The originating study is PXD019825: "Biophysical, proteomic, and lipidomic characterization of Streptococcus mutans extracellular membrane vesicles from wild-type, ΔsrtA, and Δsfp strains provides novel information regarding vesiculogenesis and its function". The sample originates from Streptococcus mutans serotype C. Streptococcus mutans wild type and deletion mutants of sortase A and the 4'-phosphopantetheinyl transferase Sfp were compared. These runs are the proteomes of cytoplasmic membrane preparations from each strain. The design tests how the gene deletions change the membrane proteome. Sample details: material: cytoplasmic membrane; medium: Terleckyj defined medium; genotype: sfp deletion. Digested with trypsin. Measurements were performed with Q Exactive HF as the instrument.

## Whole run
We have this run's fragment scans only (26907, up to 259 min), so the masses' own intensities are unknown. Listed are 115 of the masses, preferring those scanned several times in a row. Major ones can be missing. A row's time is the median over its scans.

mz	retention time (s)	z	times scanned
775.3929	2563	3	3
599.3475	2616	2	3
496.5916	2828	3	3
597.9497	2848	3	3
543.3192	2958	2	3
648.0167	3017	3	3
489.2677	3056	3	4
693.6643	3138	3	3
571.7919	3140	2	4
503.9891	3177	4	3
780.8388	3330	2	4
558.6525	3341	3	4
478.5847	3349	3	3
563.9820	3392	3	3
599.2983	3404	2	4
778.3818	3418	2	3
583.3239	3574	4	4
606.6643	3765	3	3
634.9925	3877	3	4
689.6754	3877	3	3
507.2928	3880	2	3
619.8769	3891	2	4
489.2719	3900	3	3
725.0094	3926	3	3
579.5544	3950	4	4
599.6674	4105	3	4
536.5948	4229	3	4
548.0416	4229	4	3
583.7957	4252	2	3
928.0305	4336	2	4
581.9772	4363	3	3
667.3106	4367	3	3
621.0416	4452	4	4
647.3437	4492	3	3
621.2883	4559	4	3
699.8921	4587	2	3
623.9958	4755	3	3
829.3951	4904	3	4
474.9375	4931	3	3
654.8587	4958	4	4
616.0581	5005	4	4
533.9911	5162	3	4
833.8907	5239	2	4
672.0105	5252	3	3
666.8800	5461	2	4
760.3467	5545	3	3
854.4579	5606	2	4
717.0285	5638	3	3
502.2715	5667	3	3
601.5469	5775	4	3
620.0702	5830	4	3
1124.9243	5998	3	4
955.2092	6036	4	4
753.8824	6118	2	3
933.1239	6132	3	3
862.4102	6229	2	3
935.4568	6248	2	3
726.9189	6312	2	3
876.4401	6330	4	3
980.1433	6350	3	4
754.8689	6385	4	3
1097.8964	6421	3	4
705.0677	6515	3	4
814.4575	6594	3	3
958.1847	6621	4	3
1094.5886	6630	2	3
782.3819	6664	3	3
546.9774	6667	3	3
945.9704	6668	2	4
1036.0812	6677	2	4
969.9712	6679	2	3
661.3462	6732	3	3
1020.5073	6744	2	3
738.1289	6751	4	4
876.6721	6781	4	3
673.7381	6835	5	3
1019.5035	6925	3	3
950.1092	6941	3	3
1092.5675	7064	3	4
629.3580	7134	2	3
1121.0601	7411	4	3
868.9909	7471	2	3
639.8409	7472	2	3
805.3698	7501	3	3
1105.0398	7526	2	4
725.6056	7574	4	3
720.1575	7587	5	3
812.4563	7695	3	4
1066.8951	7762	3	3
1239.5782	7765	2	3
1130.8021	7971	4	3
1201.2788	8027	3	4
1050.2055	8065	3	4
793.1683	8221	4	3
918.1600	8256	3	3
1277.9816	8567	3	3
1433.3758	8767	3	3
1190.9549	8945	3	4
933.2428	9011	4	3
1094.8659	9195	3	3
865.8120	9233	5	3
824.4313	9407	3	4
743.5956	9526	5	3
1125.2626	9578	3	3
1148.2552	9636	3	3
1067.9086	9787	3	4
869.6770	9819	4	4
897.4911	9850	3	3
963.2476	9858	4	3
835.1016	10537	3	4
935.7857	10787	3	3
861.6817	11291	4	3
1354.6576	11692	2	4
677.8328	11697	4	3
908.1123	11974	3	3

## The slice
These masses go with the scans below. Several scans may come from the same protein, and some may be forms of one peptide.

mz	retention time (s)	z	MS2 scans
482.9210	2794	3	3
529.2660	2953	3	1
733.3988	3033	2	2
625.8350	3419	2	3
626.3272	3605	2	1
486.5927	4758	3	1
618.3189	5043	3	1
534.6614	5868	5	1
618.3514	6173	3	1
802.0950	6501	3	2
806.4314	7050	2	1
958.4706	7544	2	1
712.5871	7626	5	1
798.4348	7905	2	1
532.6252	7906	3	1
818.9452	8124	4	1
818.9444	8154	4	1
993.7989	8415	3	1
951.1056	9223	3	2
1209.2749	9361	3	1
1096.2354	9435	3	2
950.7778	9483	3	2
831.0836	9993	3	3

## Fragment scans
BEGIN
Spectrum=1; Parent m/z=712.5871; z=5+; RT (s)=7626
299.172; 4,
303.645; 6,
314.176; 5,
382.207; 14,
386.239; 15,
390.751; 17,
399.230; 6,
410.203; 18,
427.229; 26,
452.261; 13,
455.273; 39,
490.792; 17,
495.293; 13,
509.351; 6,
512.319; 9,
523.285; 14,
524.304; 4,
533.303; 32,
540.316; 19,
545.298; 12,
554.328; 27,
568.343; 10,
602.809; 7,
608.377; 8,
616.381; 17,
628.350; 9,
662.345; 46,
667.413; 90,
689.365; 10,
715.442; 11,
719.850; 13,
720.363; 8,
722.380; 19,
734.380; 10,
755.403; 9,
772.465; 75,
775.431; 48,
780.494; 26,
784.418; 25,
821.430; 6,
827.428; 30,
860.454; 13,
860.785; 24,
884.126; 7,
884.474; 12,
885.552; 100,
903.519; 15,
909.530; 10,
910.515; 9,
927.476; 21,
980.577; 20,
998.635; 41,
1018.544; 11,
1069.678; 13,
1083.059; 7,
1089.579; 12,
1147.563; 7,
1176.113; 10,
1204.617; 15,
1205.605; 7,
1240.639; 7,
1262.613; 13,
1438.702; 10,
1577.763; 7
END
Suggested sequence: SAKVPAILEAVESVVGRPAFVSFDADKLEGSLTR, 99%
From: Small ribosomal subunit protein uS4 (rpsD, P59133)
Fragment assignments: b4+ (386.24) | b8++ (390.75) | y8++ (452.26) | b9++ (455.27) | b10++ (490.79) | internal PAILE (524.30) | y5+ (533.30) | b11++ (540.32) | y10++ (545.30) | b6+ (554.33) | y11++ (602.81) | y6+ (662.35) | b7+ (667.41) | y19+++ (689.37) | y13++ (719.85) | y20+++ (722.38) | y21+++ (755.40) | y7+ (775.43) | b8+ (780.49) | y22+++ (784.42) | y23+++ (827.43) | y24+++ (860.45) | y24+++ isotope (860.79) | y25+++ (884.13) | y8+ (903.52) | b9+ (909.53) | b10+ (980.58) | y9+ (1018.54) | y20++ (1083.06) | y10+ (1089.58) | y22++ (1176.11) | y11+ (1204.62) | y23++ (1240.64) | y13+ (1438.70)

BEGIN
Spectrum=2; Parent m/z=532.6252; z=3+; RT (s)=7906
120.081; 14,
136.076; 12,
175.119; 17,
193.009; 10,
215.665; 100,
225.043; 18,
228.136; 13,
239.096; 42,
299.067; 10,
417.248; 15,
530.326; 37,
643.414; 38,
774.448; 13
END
Suggested sequence: GGILGYNFMLLLER, 90%
From: Small ribosomal subunit protein uS4 (rpsD, P59133)
Fragment assignments: Imm-F (120.08) | Imm-Y (136.08) | y1+ (175.12) | b3+ (228.14) | y3+ (417.25) | y4+ (530.33) | y5+ (643.41) | y6+ (774.45)

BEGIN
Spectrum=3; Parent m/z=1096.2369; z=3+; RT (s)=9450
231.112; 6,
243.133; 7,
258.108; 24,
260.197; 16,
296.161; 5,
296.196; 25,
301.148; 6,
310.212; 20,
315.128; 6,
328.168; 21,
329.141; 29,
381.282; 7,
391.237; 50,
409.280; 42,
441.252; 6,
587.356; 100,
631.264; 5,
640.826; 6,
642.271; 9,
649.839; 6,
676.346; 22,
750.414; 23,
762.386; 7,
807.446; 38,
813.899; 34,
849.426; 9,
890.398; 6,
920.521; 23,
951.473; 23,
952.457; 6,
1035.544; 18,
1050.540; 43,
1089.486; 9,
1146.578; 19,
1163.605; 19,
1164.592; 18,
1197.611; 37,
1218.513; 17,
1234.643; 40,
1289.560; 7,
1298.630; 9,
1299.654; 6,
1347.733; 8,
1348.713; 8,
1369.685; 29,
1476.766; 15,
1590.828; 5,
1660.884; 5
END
Suggested sequence: VPVIPGSDGEVFTAQEALEIAQDIGYPVMLK, 98%
From: Biotin carboxylase (accC, Q8DSN9)
Fragment assignments: internal LE (243.13) | internal QE (258.11) | y2+ (260.20) | b3+ (296.20) | internal TAQ (301.15) | internal PVI (310.21) | internal AQD (315.13) | internal PVM (328.17) | internal AQE (329.14) | a4+ (381.28) | y3+ (391.24) | b4+ (409.28) | internal PVML (441.25) | y5+ (587.36) | y6+ (750.41) | y7+ (807.45) | y8+ (920.52) | b10+ (951.47) | y9+ (1035.54) | b11+ (1050.54) | y10-NH3+ (1146.58) | y10+ (1163.61) | b12+ (1197.61) | y11+ (1234.64) | y12+ (1347.73) | b14+ (1369.69) | y13+ (1476.77) | y15+ (1660.88)

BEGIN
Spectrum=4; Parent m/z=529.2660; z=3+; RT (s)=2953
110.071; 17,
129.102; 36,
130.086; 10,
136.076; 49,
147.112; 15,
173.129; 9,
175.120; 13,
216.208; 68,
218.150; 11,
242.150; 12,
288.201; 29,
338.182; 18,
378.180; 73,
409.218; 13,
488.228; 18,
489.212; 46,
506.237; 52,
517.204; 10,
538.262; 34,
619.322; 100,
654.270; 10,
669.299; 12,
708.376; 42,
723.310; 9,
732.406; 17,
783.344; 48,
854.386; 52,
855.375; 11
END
Suggested sequence: TVHAEMNALIQC[Carbamidomethyl]AK, 99%
From: Competence protein ComE (IGS65_009210, A0AAX1K251)
Fragment assignments: Imm-H (110.07) | y1-H2O+ (129.10) | y1-NH3+ (130.09) | y1+ (147.11) | a2+ (173.13) | y2+ (218.15) | internal IQ (242.15) | b3+ (338.18) | y3+ (378.18) | b4+ (409.22) | y4-H2O+ (488.23) | y4-NH3+ (489.21) | y4+ (506.24) | b5+ (538.26) | y5+ (619.32) | b6+ (669.30) | y6+ (732.41) | b7+ (783.34) | b8+ (854.39)

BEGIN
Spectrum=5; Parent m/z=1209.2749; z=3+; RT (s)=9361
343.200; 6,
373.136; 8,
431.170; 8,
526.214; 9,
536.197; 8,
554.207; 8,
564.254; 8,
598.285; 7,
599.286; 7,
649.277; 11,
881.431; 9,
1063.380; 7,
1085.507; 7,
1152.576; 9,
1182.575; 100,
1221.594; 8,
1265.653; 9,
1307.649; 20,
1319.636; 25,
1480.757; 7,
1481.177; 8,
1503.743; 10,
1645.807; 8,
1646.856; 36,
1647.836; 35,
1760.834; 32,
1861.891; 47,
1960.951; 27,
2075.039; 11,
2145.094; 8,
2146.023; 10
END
Suggested sequence: STDSYLNMNAILSAAIVTGAEAIHPGFGFLSENSK, 90%
From: Biotin carboxylase (accC, Q8DSN9)
Fragment assignments: b4-H2O+ (373.14) | internal NMNA (431.17) | a5+ (526.21) | b5-H2O+ (536.20) | b5+ (554.21) | y5+ (564.25) | b6-H2O+ (649.28) | y8+ (881.43) | y10+ (1085.51) | y11+ (1182.58) | y12+ (1319.64) | y14+ (1503.74) | b16-H2O+ (1647.84) | y17+ (1760.83) | y18+ (1861.89) | y19+ (1960.95) | y21+ (2145.09)

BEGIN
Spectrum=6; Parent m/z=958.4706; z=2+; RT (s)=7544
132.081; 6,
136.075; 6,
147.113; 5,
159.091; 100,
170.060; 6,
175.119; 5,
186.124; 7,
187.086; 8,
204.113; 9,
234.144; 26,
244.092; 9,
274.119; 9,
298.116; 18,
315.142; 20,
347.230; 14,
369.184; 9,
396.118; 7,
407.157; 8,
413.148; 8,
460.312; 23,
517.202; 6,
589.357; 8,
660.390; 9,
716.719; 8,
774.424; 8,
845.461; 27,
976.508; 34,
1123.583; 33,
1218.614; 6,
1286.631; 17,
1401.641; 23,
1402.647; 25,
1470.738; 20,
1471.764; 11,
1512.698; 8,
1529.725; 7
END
Suggested sequence: LSWQDYFMANAELISK, 99%
From: Competence protein ComE (IGS65_009210, A0AAX1K251)
Fragment assignments: Imm-Y (136.08) | y1+ (147.11) | Imm-W (159.09) | y2+ (234.14) | internal QD (244.09) | internal SW (274.12) | internal WQ (315.14) | y3+ (347.23) | internal QDY (407.16) | y4+ (460.31) | internal SWQD (517.20) | y5+ (589.36) | y6+ (660.39) | y7+ (774.42) | y8+ (845.46) | y9+ (976.51) | y10+ (1123.58) | y11+ (1286.63) | y13-NH3+ (1512.70) | y13+ (1529.73)

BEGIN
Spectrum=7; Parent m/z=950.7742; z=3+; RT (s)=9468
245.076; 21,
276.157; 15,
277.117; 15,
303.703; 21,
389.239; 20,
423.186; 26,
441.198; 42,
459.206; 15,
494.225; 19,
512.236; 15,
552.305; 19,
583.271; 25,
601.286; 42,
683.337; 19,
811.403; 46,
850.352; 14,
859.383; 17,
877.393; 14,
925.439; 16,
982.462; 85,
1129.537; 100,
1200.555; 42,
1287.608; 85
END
Suggested sequence: EDLTAAFESASQEALSAFGNGAMYLEK, 99%
From: Biotin carboxylase (accC, Q8DSN9)
Fragment assignments: b2+ (245.08) | y2+ (276.16) | internal FE (277.12) | y3+ (389.24) | b4-H2O+ (441.20) | b4+ (459.21) | b5-H2O+ (512.24) | y4+ (552.31) | b6-H2O+ (583.27) | b6+ (601.29) | y5+ (683.34) | y7+ (811.40) | b8-H2O+ (859.38) | b8+ (877.39) | y8+ (925.44) | y9+ (982.46) | y10+ (1129.54) | y11+ (1200.56) | y12+ (1287.61)

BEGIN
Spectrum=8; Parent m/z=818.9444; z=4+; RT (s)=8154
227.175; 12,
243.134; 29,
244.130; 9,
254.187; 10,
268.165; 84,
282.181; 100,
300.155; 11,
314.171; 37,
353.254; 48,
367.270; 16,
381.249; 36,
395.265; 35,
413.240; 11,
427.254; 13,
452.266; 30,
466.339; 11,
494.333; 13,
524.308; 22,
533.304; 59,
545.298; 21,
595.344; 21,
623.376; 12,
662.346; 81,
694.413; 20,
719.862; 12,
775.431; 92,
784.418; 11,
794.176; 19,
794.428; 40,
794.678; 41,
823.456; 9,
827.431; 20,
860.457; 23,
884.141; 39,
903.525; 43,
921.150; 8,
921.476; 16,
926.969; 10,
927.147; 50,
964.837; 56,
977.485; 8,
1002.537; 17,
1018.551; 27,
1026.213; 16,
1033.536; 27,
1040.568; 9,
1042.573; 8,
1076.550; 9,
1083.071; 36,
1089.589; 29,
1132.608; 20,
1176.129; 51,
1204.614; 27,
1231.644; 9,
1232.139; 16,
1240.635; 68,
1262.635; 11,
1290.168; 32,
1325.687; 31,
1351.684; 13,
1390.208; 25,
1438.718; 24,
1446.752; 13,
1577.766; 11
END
Against scan 1, this peptide measures about 286.15 Da lighter. Recurring here: that scan's y13+, y13++, y20++, y22++, y22+++, y23++, y23+++ and y24+++. Shifted by that mass: scan 1's b8+ to 494.33 (b5+ here), b9+ to 623.38 (b6+ here), b10+ to 694.41 (b7+ here).
Suggested sequence: VPAILEAVESVVGRPAFVSFDADKLEGSLTR, 99%
From: Small ribosomal subunit protein uS4 (rpsD, P59133)
Fragment assignments: internal IL (227.18) | internal LE (243.13) | internal DK (244.13) | b3+ (268.17) | internal PAI (282.18) | internal EAV (300.16) | internal LEA (314.17) | a4+ (353.25) | b4+ (381.25) | internal PAIL (395.27) | internal LEAV (413.24) | internal AILE (427.25) | y8++ (452.27) | a5+ (466.34) | b5+ (494.33) | internal PAILE (524.31) | y5+ (533.30) | y10++ (545.30) | internal PAILEA (595.34) | b6+ (623.38) | y6+ (662.35) | b7+ (694.41) | y13++ (719.86) | y7+ (775.43) | y22+++ (784.42) | y30++++ (794.18) | y30++++ isotope (794.43) | y30++++ 2nd isotope (794.68) | y23+++ (827.43) | y24+++ (860.46) | y8+ (903.53) | y17++ (926.97) | y26+++ (927.15) | y27+++ (964.84) | y28+++ (1002.54) | y9+ (1018.55) | y29+++ (1026.21) | y19++ (1033.54) | y20++ (1083.07) | y10+ (1089.59) | y21++ (1132.61) | y22++ (1176.13) | y11+ (1204.61) | y23-H2O++ (1231.64) | y23-NH3++ (1232.14) | y23++ (1240.64) | y24++ (1290.17) | y25++ (1325.69) | y12+ (1351.68) | y26++ (1390.21) | y13+ (1438.72) | y27++ (1446.75)

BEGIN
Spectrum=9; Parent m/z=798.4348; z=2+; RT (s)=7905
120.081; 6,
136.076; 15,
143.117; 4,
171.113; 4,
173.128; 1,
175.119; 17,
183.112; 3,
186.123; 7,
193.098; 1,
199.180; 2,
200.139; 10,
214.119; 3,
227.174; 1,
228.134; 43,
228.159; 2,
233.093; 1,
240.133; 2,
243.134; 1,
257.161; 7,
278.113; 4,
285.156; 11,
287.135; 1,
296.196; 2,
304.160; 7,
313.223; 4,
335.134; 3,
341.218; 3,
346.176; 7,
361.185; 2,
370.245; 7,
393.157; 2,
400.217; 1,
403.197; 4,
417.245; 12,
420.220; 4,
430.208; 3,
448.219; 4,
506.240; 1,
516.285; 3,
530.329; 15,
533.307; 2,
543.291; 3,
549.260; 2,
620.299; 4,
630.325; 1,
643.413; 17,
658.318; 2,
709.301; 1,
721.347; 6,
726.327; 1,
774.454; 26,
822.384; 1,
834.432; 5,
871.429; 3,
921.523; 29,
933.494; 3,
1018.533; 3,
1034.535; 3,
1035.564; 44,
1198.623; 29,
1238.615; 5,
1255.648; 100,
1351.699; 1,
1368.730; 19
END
The same neutral mass as scan 2, at another charge and at about the same time. Shared peaks include that scan's b3+, y1+, y3+, y4+, y5+ and y6+.
Suggested sequence: GGILGYNFMLLLER, 99%
From: Small ribosomal subunit protein uS4 (rpsD, P59133)
Fragment assignments: Imm-F (120.08) | Imm-Y (136.08) | internal GI-CO (143.12) | internal GI (171.11) | y1+ (175.12) | internal IL-CO (199.18) | a3+ (200.14) | internal IL (227.17) | b3+ (228.13) | internal LE (243.13) | internal YN (278.11) | y2-NH3+ (287.14) | y2+ (304.16) | a4+ (313.22) | internal GYN (335.13) | b4+ (341.22) | internal NFM (393.16) | y3-NH3+ (400.22) | y3+ (417.25) | internal NFML (506.24) | y4+ (530.33) | b6-H2O+ (543.29) | y5+ (643.41) | b7-NH3+ (658.32) | y6+ (774.45) | y7+ (921.52) | y8-NH3+ (1018.53) | y8+ (1035.56) | y9+ (1198.62) | y10-NH3+ (1238.62) | y10+ (1255.65) | y11-NH3+ (1351.70) | y11+ (1368.73)
Probably mixed in: NVFSIQEISQTLTVLTANNSSK [z=3] - b2+ (214.12) | b3+ (361.19) | b4+ (448.22) | y5+ (549.26) | y6+ (620.30) | y7+ (721.35) | y8+ (834.43) | y9+ (933.49)

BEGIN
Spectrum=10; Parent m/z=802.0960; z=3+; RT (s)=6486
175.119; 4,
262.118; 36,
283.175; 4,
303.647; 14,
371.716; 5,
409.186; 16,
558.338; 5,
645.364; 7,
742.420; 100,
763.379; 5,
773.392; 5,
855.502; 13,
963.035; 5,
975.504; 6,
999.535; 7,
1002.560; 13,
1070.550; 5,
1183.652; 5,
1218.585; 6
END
Suggested sequence: FNFAPSPGKVEDLFLPSGGVGLR, 90%
From: Biotin carboxylase (accC, Q8DSN9)
Fragment assignments: y1+ (175.12) | b2+ (262.12) | internal PGK (283.18) | y8++ (371.72) | b3+ (409.19) | y6+ (558.34) | y7+ (645.36) | y8+ (742.42) | y9+ (855.50) | y19++ (963.04) | y10+ (1002.56)

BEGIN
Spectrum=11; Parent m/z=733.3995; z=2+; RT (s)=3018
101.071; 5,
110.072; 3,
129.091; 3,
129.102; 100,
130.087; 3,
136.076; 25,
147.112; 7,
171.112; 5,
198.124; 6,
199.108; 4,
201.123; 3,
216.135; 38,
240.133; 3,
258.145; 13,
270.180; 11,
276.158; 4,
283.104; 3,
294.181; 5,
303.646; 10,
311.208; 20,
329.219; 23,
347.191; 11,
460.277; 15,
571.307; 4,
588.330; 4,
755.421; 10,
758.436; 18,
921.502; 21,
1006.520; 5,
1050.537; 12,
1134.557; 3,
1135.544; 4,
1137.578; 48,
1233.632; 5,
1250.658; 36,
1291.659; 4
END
Suggested sequence: SKLSEYGLQLAEK, 99%
From: Small ribosomal subunit protein uS4 (rpsD, P59133)
Fragment assignments: Imm-Q (101.07) | y1-H2O+ (129.10) | y1-NH3+ (130.09) | Imm-Y (136.08) | y1+ (147.11) | internal GL (171.11) | b2-H2O+ (198.12) | b2-NH3+ (199.11) | internal LS (201.12) | b2+ (216.14) | y2-H2O+ (258.15) | y2+ (276.16) | b3-H2O+ (311.21) | b3+ (329.22) | y3+ (347.19) | y4+ (460.28) | y5-NH3+ (571.31) | y5+ (588.33) | y7+ (758.44) | y8+ (921.50) | b9+ (1006.52) | y9+ (1050.54) | y10+ (1137.58) | y11-NH3+ (1233.63) | y11+ (1250.66)

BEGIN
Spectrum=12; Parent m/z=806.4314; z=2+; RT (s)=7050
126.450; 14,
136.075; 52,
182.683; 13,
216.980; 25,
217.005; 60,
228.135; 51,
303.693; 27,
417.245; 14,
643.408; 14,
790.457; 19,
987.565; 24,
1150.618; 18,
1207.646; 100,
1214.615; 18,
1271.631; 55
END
Compared with scan 9, the neutral mass is about 15.99 Da heavier. Shared peaks include scan 9's b3+, y3+ and y5+. Moved by the same mass: that scan's y6+ to 790.46, y9+ to 1214.62, y10+ to 1271.63.
Suggested sequence: GGILGYNFM[Oxidation]LLLER, 90%
From: Small ribosomal subunit protein uS4 (rpsD, P59133)
Fragment assignments: Imm-Y (136.08) | b3+ (228.14) | y3+ (417.25) | y5+ (643.41) | y6+ (790.46) | y8-CH4SO+ (987.57) | y9-CH4SO+ (1150.62) | y10-CH4SO+ (1207.65) | y9+ (1214.62) | y10+ (1271.63)

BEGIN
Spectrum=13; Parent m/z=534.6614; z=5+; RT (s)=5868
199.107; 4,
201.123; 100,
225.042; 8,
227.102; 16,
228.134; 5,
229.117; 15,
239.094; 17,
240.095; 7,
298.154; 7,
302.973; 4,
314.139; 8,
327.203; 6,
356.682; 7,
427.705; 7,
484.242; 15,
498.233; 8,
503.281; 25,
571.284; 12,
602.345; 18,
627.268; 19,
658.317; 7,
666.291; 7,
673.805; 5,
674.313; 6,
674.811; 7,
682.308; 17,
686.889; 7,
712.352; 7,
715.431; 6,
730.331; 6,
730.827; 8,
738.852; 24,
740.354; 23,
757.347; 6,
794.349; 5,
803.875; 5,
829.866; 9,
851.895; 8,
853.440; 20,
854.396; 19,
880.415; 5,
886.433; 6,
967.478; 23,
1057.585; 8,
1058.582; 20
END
Suggested sequence: LPERDEINPEINEALVVEFYNK, carrying a calcium ion in place of two protons (+37.947 Da) at an undetermined site, 40%
From: Small ribosomal subunit protein uS4 (rpsD, P59133), if the peptide is right
Fragment assignments: b8++ (484.24) | y4+ (571.28) | internal PERDE (627.27) | y11-NH3++ (673.81) | y11++ (682.31) | y12-NH3++ (730.33) | y12-NH3++ isotope (730.83) | y12++ (738.85) | b6+ (740.35) | b13++ (794.35) | b14++ (829.87) | y14++ (851.90) | b7+ (853.44) | b8+ (967.48)

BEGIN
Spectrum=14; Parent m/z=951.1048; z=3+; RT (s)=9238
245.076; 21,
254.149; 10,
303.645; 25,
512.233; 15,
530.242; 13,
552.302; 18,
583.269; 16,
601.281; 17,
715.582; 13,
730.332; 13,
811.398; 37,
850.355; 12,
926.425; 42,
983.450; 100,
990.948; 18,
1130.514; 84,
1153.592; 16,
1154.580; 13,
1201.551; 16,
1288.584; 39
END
Against scan 7, this peptide measures about 0.99 Da heavier. Shared peaks include scan 7's b2+, b6+, y4+ and y7+. Moved by the same mass: that scan's y8+ to 926.43, y9+ to 983.45, y10+ to 1130.51, y11+ to 1201.55, y12+ to 1288.58.
Suggested sequence: EDLTAAFESASQEALSAFGN[Deamidated]GAMYLEK, 90%
From: Biotin carboxylase (accC, Q8DSN9)
Fragment assignments: b2+ (245.08) | b5-H2O+ (512.23) | b5+ (530.24) | y4+ (552.30) | b6-H2O+ (583.27) | b6+ (601.28) | b7-H2O+ (730.33) | y7+ (811.40) | y8+ (926.43) | y9+ (983.45) | y10+ (1130.51) | y11+ (1201.55) | y12+ (1288.58)

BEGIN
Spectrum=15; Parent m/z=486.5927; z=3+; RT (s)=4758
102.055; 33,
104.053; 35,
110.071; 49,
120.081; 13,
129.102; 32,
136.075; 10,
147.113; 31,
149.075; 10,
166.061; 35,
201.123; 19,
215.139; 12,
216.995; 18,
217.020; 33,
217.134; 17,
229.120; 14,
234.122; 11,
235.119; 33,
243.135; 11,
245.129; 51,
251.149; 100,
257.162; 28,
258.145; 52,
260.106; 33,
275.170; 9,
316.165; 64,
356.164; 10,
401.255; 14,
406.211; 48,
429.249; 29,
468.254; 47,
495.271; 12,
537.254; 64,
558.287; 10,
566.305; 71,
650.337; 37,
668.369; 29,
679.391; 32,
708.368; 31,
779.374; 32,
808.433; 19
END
Suggested sequence: IHPFAIELMMQK, 99%
From: Competence protein ComE (IGS65_009210, A0AAX1K251)
Fragment assignments: Imm-E (102.06) | Imm-M (104.05) | Imm-H (110.07) | Imm-F (120.08) | y1-H2O+ (129.10) | y1+ (147.11) | internal IE-CO (215.14) | internal PF-CO (217.13) | internal HP (235.12) | internal IE (243.14) | internal PF (245.13) | b2+ (251.15) | y2-H2O+ (257.16) | y2-NH3+ (258.15) | internal MQ (260.11) | y2+ (275.17) | internal PFA (316.17) | y3+ (406.21) | internal PFAI (429.25) | b4+ (495.27) | y4+ (537.25) | internal PFAIE (558.29) | b5+ (566.31) | y5+ (650.34) | b6+ (679.39) | y6+ (779.37) | b7+ (808.43)

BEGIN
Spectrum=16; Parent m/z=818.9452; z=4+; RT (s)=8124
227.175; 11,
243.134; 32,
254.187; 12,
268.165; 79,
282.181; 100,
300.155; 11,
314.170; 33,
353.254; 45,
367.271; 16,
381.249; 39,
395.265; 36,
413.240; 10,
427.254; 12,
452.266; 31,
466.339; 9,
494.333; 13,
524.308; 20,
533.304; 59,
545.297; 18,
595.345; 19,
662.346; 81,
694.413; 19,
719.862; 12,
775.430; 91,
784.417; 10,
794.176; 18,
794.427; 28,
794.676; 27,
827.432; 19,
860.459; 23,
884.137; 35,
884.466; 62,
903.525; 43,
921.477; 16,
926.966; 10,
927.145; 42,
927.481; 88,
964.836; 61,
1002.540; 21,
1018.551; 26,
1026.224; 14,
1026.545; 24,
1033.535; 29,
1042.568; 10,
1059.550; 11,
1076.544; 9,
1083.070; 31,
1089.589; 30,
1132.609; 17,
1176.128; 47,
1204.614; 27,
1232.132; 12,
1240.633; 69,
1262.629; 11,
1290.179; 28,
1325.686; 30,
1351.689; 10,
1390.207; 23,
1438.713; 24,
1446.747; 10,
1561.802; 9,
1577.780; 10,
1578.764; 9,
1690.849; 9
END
Same precursor as scan 8. Recurring here: scan 8's y25++, y26++, y26+++, y27++, y27+++, y28+++, y29+++ and y30++++.
Suggested sequence: VPAILEAVESVVGRPAFVSFDADKLEGSLTR, 99%
From: Small ribosomal subunit protein uS4 (rpsD, P59133)
Fragment assignments: internal IL (227.18) | internal LE (243.13) | b3+ (268.17) | internal PAI (282.18) | internal EAV (300.16) | internal LEA (314.17) | a4+ (353.25) | b4+ (381.25) | internal PAIL (395.27) | internal LEAV (413.24) | internal AILE (427.25) | y8++ (452.27) | a5+ (466.34) | b5+ (494.33) | internal PAILE (524.31) | y5+ (533.30) | y10++ (545.30) | internal PAILEA (595.35) | y6+ (662.35) | b7+ (694.41) | y13++ (719.86) | y7+ (775.43) | y22+++ (784.42) | y30++++ (794.18) | y30++++ isotope (794.43) | y30++++ 2nd isotope (794.68) | y23+++ (827.43) | y24+++ (860.46) | y25+++ (884.14) | y25+++ isotope (884.47) | y8+ (903.53) | y17++ (926.97) | y26+++ (927.15) | y26+++ isotope (927.48) | y27+++ (964.84) | y28+++ (1002.54) | y9+ (1018.55) | y29+++ (1026.22) | y19++ (1033.54) | y20++ (1083.07) | y10+ (1089.59) | y21++ (1132.61) | y22++ (1176.13) | y11+ (1204.61) | y23-NH3++ (1232.13) | y23++ (1240.63) | y24++ (1290.18) | y25++ (1325.69) | y12+ (1351.69) | y26++ (1390.21) | y13+ (1438.71) | y27++ (1446.75)

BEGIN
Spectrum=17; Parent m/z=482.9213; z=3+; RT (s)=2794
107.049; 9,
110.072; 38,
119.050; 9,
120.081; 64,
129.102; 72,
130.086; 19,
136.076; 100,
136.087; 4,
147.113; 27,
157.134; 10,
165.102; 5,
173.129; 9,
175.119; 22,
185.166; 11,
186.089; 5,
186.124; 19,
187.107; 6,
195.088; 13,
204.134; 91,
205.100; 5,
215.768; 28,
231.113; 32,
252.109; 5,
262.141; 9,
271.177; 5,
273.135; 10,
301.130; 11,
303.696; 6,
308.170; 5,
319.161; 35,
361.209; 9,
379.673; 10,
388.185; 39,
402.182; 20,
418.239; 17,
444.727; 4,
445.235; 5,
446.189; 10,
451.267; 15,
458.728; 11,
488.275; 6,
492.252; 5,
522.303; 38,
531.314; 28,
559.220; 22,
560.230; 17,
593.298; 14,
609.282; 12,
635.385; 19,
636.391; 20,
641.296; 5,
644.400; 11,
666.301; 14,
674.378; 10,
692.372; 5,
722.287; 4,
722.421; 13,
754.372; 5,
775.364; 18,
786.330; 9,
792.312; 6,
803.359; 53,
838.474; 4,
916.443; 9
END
Suggested sequence: [Gln->pyro-Glu]-QFVNHGHILVDGK, 99%
From: Small ribosomal subunit protein uS4 (rpsD, P59133)
Fragment assignments: Imm-H (110.07) | Imm-F (120.08) | y1-H2O+ (129.10) | y1-NH3+ (130.09) | y1+ (147.11) | y2-H2O+ (186.12) | y2-NH3+ (187.11) | internal HG (195.09) | y2+ (204.13) | a2+ (231.11) | internal NH (252.11) | internal GHI (308.17) | y3+ (319.16) | b7++ (402.18) | internal NHGH (446.19) | b8++ (458.73) | y9++ (488.28) | y5+ (531.31) | b5+ (609.28) | y6+ (644.40) | b6+ (666.30) | a7+ (775.36) | b7-NH3+ (786.33) | b7+ (803.36) | y8+ (838.47) | b8+ (916.44)
Probably mixed in: HYGSNYSIAYLR [z=3] - y1+ (175.12) | b2+ (301.13) | y3+ (451.27) | y4+ (522.30) | y5+ (635.39) | b6+ (722.29) | y6+ (722.42)

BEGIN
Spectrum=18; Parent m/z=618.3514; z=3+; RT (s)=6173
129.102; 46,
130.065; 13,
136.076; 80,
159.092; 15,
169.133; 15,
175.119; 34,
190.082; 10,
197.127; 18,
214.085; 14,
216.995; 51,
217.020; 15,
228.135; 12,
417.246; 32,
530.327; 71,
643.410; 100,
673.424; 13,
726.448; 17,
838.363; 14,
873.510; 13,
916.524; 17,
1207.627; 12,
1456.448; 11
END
Relative to scan 9, this peptide measures about 257.18 Da heavier. Recurring here: that scan's y1+, y3+, y4+ and y5+.
Suggested sequence: IKGGILGYNFM[Oxidation]LLLER, 90%
From: Small ribosomal subunit protein uS4 (rpsD, P59133)
Fragment assignments: Imm-Y (136.08) | y1+ (175.12) | internal GGI (228.14) | y3+ (417.25) | y4+ (530.33) | y5+ (643.41) | y6-CH4SO+ (726.45) | b9+ (916.52)

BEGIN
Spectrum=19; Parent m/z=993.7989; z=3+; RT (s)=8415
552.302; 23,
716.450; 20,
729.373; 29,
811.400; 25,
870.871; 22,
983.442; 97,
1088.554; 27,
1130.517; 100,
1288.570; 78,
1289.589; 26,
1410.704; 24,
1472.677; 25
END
Compared with scan 14, this peptide measures about 128.08 Da heavier. Shared peaks include scan 14's y4+, y7+, y9+, y10+ and y12+. Moved by the same mass: scan 14's b6+ to 729.37 (b7+ here).
Suggested sequence: KEDLTAAFESASQEALSAFGN[Deamidated]GAMYLEK, 60%
From: Biotin carboxylase (accC, Q8DSN9), if the peptide is right
Fragment assignments: y4+ (552.30) | b7+ (729.37) | y7+ (811.40) | y9+ (983.44) | y10+ (1130.52) | y12+ (1288.57)

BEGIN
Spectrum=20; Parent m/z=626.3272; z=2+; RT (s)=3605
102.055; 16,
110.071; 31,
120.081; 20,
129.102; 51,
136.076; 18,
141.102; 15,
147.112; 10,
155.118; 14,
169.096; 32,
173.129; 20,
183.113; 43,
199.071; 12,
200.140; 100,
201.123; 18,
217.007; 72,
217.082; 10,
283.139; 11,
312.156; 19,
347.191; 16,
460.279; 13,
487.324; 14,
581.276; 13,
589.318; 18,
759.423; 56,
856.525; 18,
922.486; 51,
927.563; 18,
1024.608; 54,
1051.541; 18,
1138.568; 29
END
Against scan 11, the neutral mass is about 214.14 Da lighter. The peaks in common include scan 11's y1+, y3+ and y4+.
Suggested sequence: LSEYGLQ[Deamidated]LAEK, 99%
From: Small ribosomal subunit protein uS4 (rpsD, P59133)
Fragment assignments: Imm-E (102.06) | y1-H2O+ (129.10) | Imm-Y (136.08) | y1+ (147.11) | a2+ (173.13) | b2-H2O+ (183.11) | b2+ (201.12) | b3-H2O+ (312.16) | y3+ (347.19) | y4+ (460.28) | y5+ (589.32) | y7+ (759.42) | y8+ (922.49) | y10+ (1138.57)

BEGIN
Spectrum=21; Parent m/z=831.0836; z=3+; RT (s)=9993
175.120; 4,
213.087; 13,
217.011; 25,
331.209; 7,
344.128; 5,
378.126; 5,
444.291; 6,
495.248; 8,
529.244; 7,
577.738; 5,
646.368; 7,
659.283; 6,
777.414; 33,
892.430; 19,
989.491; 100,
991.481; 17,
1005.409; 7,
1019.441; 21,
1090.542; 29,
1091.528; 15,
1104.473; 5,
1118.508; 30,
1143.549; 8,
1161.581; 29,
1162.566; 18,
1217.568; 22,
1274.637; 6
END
Suggested sequence: not identified

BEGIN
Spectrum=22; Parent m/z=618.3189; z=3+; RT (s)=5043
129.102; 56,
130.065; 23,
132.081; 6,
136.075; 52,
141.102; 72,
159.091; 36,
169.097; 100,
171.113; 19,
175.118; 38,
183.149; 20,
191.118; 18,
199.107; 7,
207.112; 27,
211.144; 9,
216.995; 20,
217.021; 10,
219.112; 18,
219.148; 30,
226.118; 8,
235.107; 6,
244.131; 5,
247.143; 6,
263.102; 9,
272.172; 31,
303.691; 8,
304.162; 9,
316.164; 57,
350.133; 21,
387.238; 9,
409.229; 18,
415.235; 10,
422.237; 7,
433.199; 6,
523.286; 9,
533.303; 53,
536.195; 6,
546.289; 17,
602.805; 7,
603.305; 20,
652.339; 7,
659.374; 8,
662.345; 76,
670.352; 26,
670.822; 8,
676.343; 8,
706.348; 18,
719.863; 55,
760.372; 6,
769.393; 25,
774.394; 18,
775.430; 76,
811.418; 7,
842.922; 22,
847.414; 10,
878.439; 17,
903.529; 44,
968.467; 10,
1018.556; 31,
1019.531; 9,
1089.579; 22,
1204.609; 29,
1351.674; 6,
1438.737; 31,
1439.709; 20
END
Compared with scan 8, the neutral mass is about 1419.81 Da lighter. Shared peaks include that scan's y7+, y8+, y9+, y10+, y11+, y12+, y13+ and y13++.
Suggested sequence: PAFVSFDADKLEGSLTR, 99%
From: Small ribosomal subunit protein uS4 (rpsD, P59133)
Fragment assignments: a2+ (141.10) | b2+ (169.10) | y1+ (175.12) | internal AF-CO (191.12) | internal SF-CO (207.11) | internal AF (219.11) | internal FV-CO (219.15) | internal SF (235.11) | internal FV (247.14) | internal FD (263.10) | b3+ (316.16) | internal SFD (350.13) | a4+ (387.24) | b4+ (415.24) | y5+ (533.30) | y11++ (602.81) | y6+ (662.35) | y12++ (676.34) | y13++ (719.86) | y14++ (769.39) | y7+ (775.43) | y15++ (842.92) | y16++ (878.44) | y8+ (903.53) | y9+ (1018.56) | y10+ (1089.58) | y11+ (1204.61) | y12+ (1351.67) | y13+ (1438.74)

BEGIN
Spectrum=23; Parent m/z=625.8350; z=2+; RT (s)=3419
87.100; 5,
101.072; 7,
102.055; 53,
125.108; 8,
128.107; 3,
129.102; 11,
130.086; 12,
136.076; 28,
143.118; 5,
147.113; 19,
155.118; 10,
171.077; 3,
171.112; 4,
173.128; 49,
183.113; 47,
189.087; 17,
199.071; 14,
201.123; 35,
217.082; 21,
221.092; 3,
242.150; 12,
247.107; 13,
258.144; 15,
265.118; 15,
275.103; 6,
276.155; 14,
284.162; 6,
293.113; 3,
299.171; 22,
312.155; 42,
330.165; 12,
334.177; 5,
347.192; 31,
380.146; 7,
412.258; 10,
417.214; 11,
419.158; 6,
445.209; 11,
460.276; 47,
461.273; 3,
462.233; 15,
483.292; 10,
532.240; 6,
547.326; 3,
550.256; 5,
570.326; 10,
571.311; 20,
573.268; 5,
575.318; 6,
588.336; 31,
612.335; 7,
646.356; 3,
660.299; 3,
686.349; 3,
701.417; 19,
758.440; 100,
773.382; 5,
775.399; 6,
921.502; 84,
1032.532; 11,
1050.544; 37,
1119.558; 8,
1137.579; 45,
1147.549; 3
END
Relative to scan 20, the neutral mass is about 0.98 Da lighter. Shared peaks include scan 20's b2+, y1+, y3+ and y4+. Moved by the same mass: scan 20's y5+ to 588.34, y7+ to 758.44, y8+ to 921.50, y10+ to 1137.58.
Suggested sequence: LSEYGLQLAEK, 99%
From: Small ribosomal subunit protein uS4 (rpsD, P59133)
Fragment assignments: Imm-Q (101.07) | Imm-E (102.06) | y1-H2O+ (129.10) | y1-NH3+ (130.09) | Imm-Y (136.08) | internal GL-CO (143.12) | y1+ (147.11) | internal GL (171.11) | a2+ (173.13) | b2-H2O+ (183.11) | internal SE-CO (189.09) | internal SE-H2O (199.07) | b2+ (201.12) | internal SE (217.08) | internal YG (221.09) | internal LQ (242.15) | y2-H2O+ (258.14) | internal EY-CO (265.12) | internal EY-H2O (275.10) | y2+ (276.16) | internal EY (293.11) | internal GLQ (299.17) | b3-H2O+ (312.16) | b3+ (330.17) | internal YGL (334.18) | y3+ (347.19) | internal SEY (380.15) | internal GLQL (412.26) | y4+ (460.28) | internal YGLQ (462.23) | b5-H2O+ (532.24) | b5+ (550.26) | y5-H2O+ (570.33) | y5-NH3+ (571.31) | y5+ (588.34) | y6+ (701.42) | y7+ (758.44) | b7-H2O+ (773.38) | y8+ (921.50) | y9-H2O+ (1032.53) | y9+ (1050.54) | y10-H2O+ (1119.56) | y10+ (1137.58)

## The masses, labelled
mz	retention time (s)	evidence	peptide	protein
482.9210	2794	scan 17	[Gln->pyro-Glu]-QFVNHGHILVDGK	rpsD
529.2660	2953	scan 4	TVHAEMNALIQC[Carbamidomethyl]AK	Competence protein ComE (A0AAX1K251)
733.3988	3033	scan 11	SKLSEYGLQLAEK	rpsD
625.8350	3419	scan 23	LSEYGLQLAEK	rpsD
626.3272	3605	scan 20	LSEYGLQ[Deamidated]LAEK	rpsD
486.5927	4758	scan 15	IHPFAIELMMQK	Competence protein ComE (A0AAX1K251)
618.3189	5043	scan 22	PAFVSFDADKLEGSLTR	rpsD
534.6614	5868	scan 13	LPERDEINPEINEALVVEFYNK plus a calcium ion in place of two protons (+37.947 Da), site not determined (only a guess)	rpsD, if the peptide is right
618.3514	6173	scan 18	IKGGILGYNFM[Oxidation]LLLER	rpsD
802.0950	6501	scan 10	FNFAPSPGKVEDLFLPSGGVGLR	accC
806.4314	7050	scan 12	GGILGYNFM[Oxidation]LLLER	rpsD
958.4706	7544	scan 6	LSWQDYFMANAELISK	Competence protein ComE (A0AAX1K251)
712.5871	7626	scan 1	SAKVPAILEAVESVVGRPAFVSFDADKLEGSLTR	rpsD
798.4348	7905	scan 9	GGILGYNFMLLLER	rpsD
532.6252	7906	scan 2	GGILGYNFMLLLER	rpsD
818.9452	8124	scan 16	VPAILEAVESVVGRPAFVSFDADKLEGSLTR	rpsD
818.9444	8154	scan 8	VPAILEAVESVVGRPAFVSFDADKLEGSLTR	rpsD
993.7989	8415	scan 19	KEDLTAAFESASQEALSAFGN[Deamidated]GAMYLEK (uncertain)	accC, if the peptide is right
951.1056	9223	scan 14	EDLTAAFESASQEALSAFGN[Deamidated]GAMYLEK	accC
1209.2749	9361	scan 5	STDSYLNMNAILSAAIVTGAEAIHPGFGFLSENSK	accC
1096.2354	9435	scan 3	VPVIPGSDGEVFTAQEALEIAQDIGYPVMLK	accC
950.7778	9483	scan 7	EDLTAAFESASQEALSAFGNGAMYLEK	accC
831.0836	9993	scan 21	unknown	-

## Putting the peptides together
- Scans 1, 2, 8, 9, 11, 12, 16, 17, 18, 20, 22 and 23: 8 peptides of Small ribosomal subunit protein uS4 (rpsD, P59133). These scans cover residues 42-54, 78-93, 113-125 and 146-179 of its 203 residues. Scan 13 may belong here too.
- Scans 3, 5, 7, 10 and 14: 4 peptides of Biotin carboxylase (accC, Q8DSN9). These scans cover residues 56-90, 128-158, 175-201 and 347-369 of its 456 residues. Scan 19 may belong here too.
- Scans 4, 6 and 15: 3 peptides of Competence protein ComE (IGS65_009210, A0AAX1K251). These scans cover residues 5-20, 69-82 and 122-133 of its 150 residues.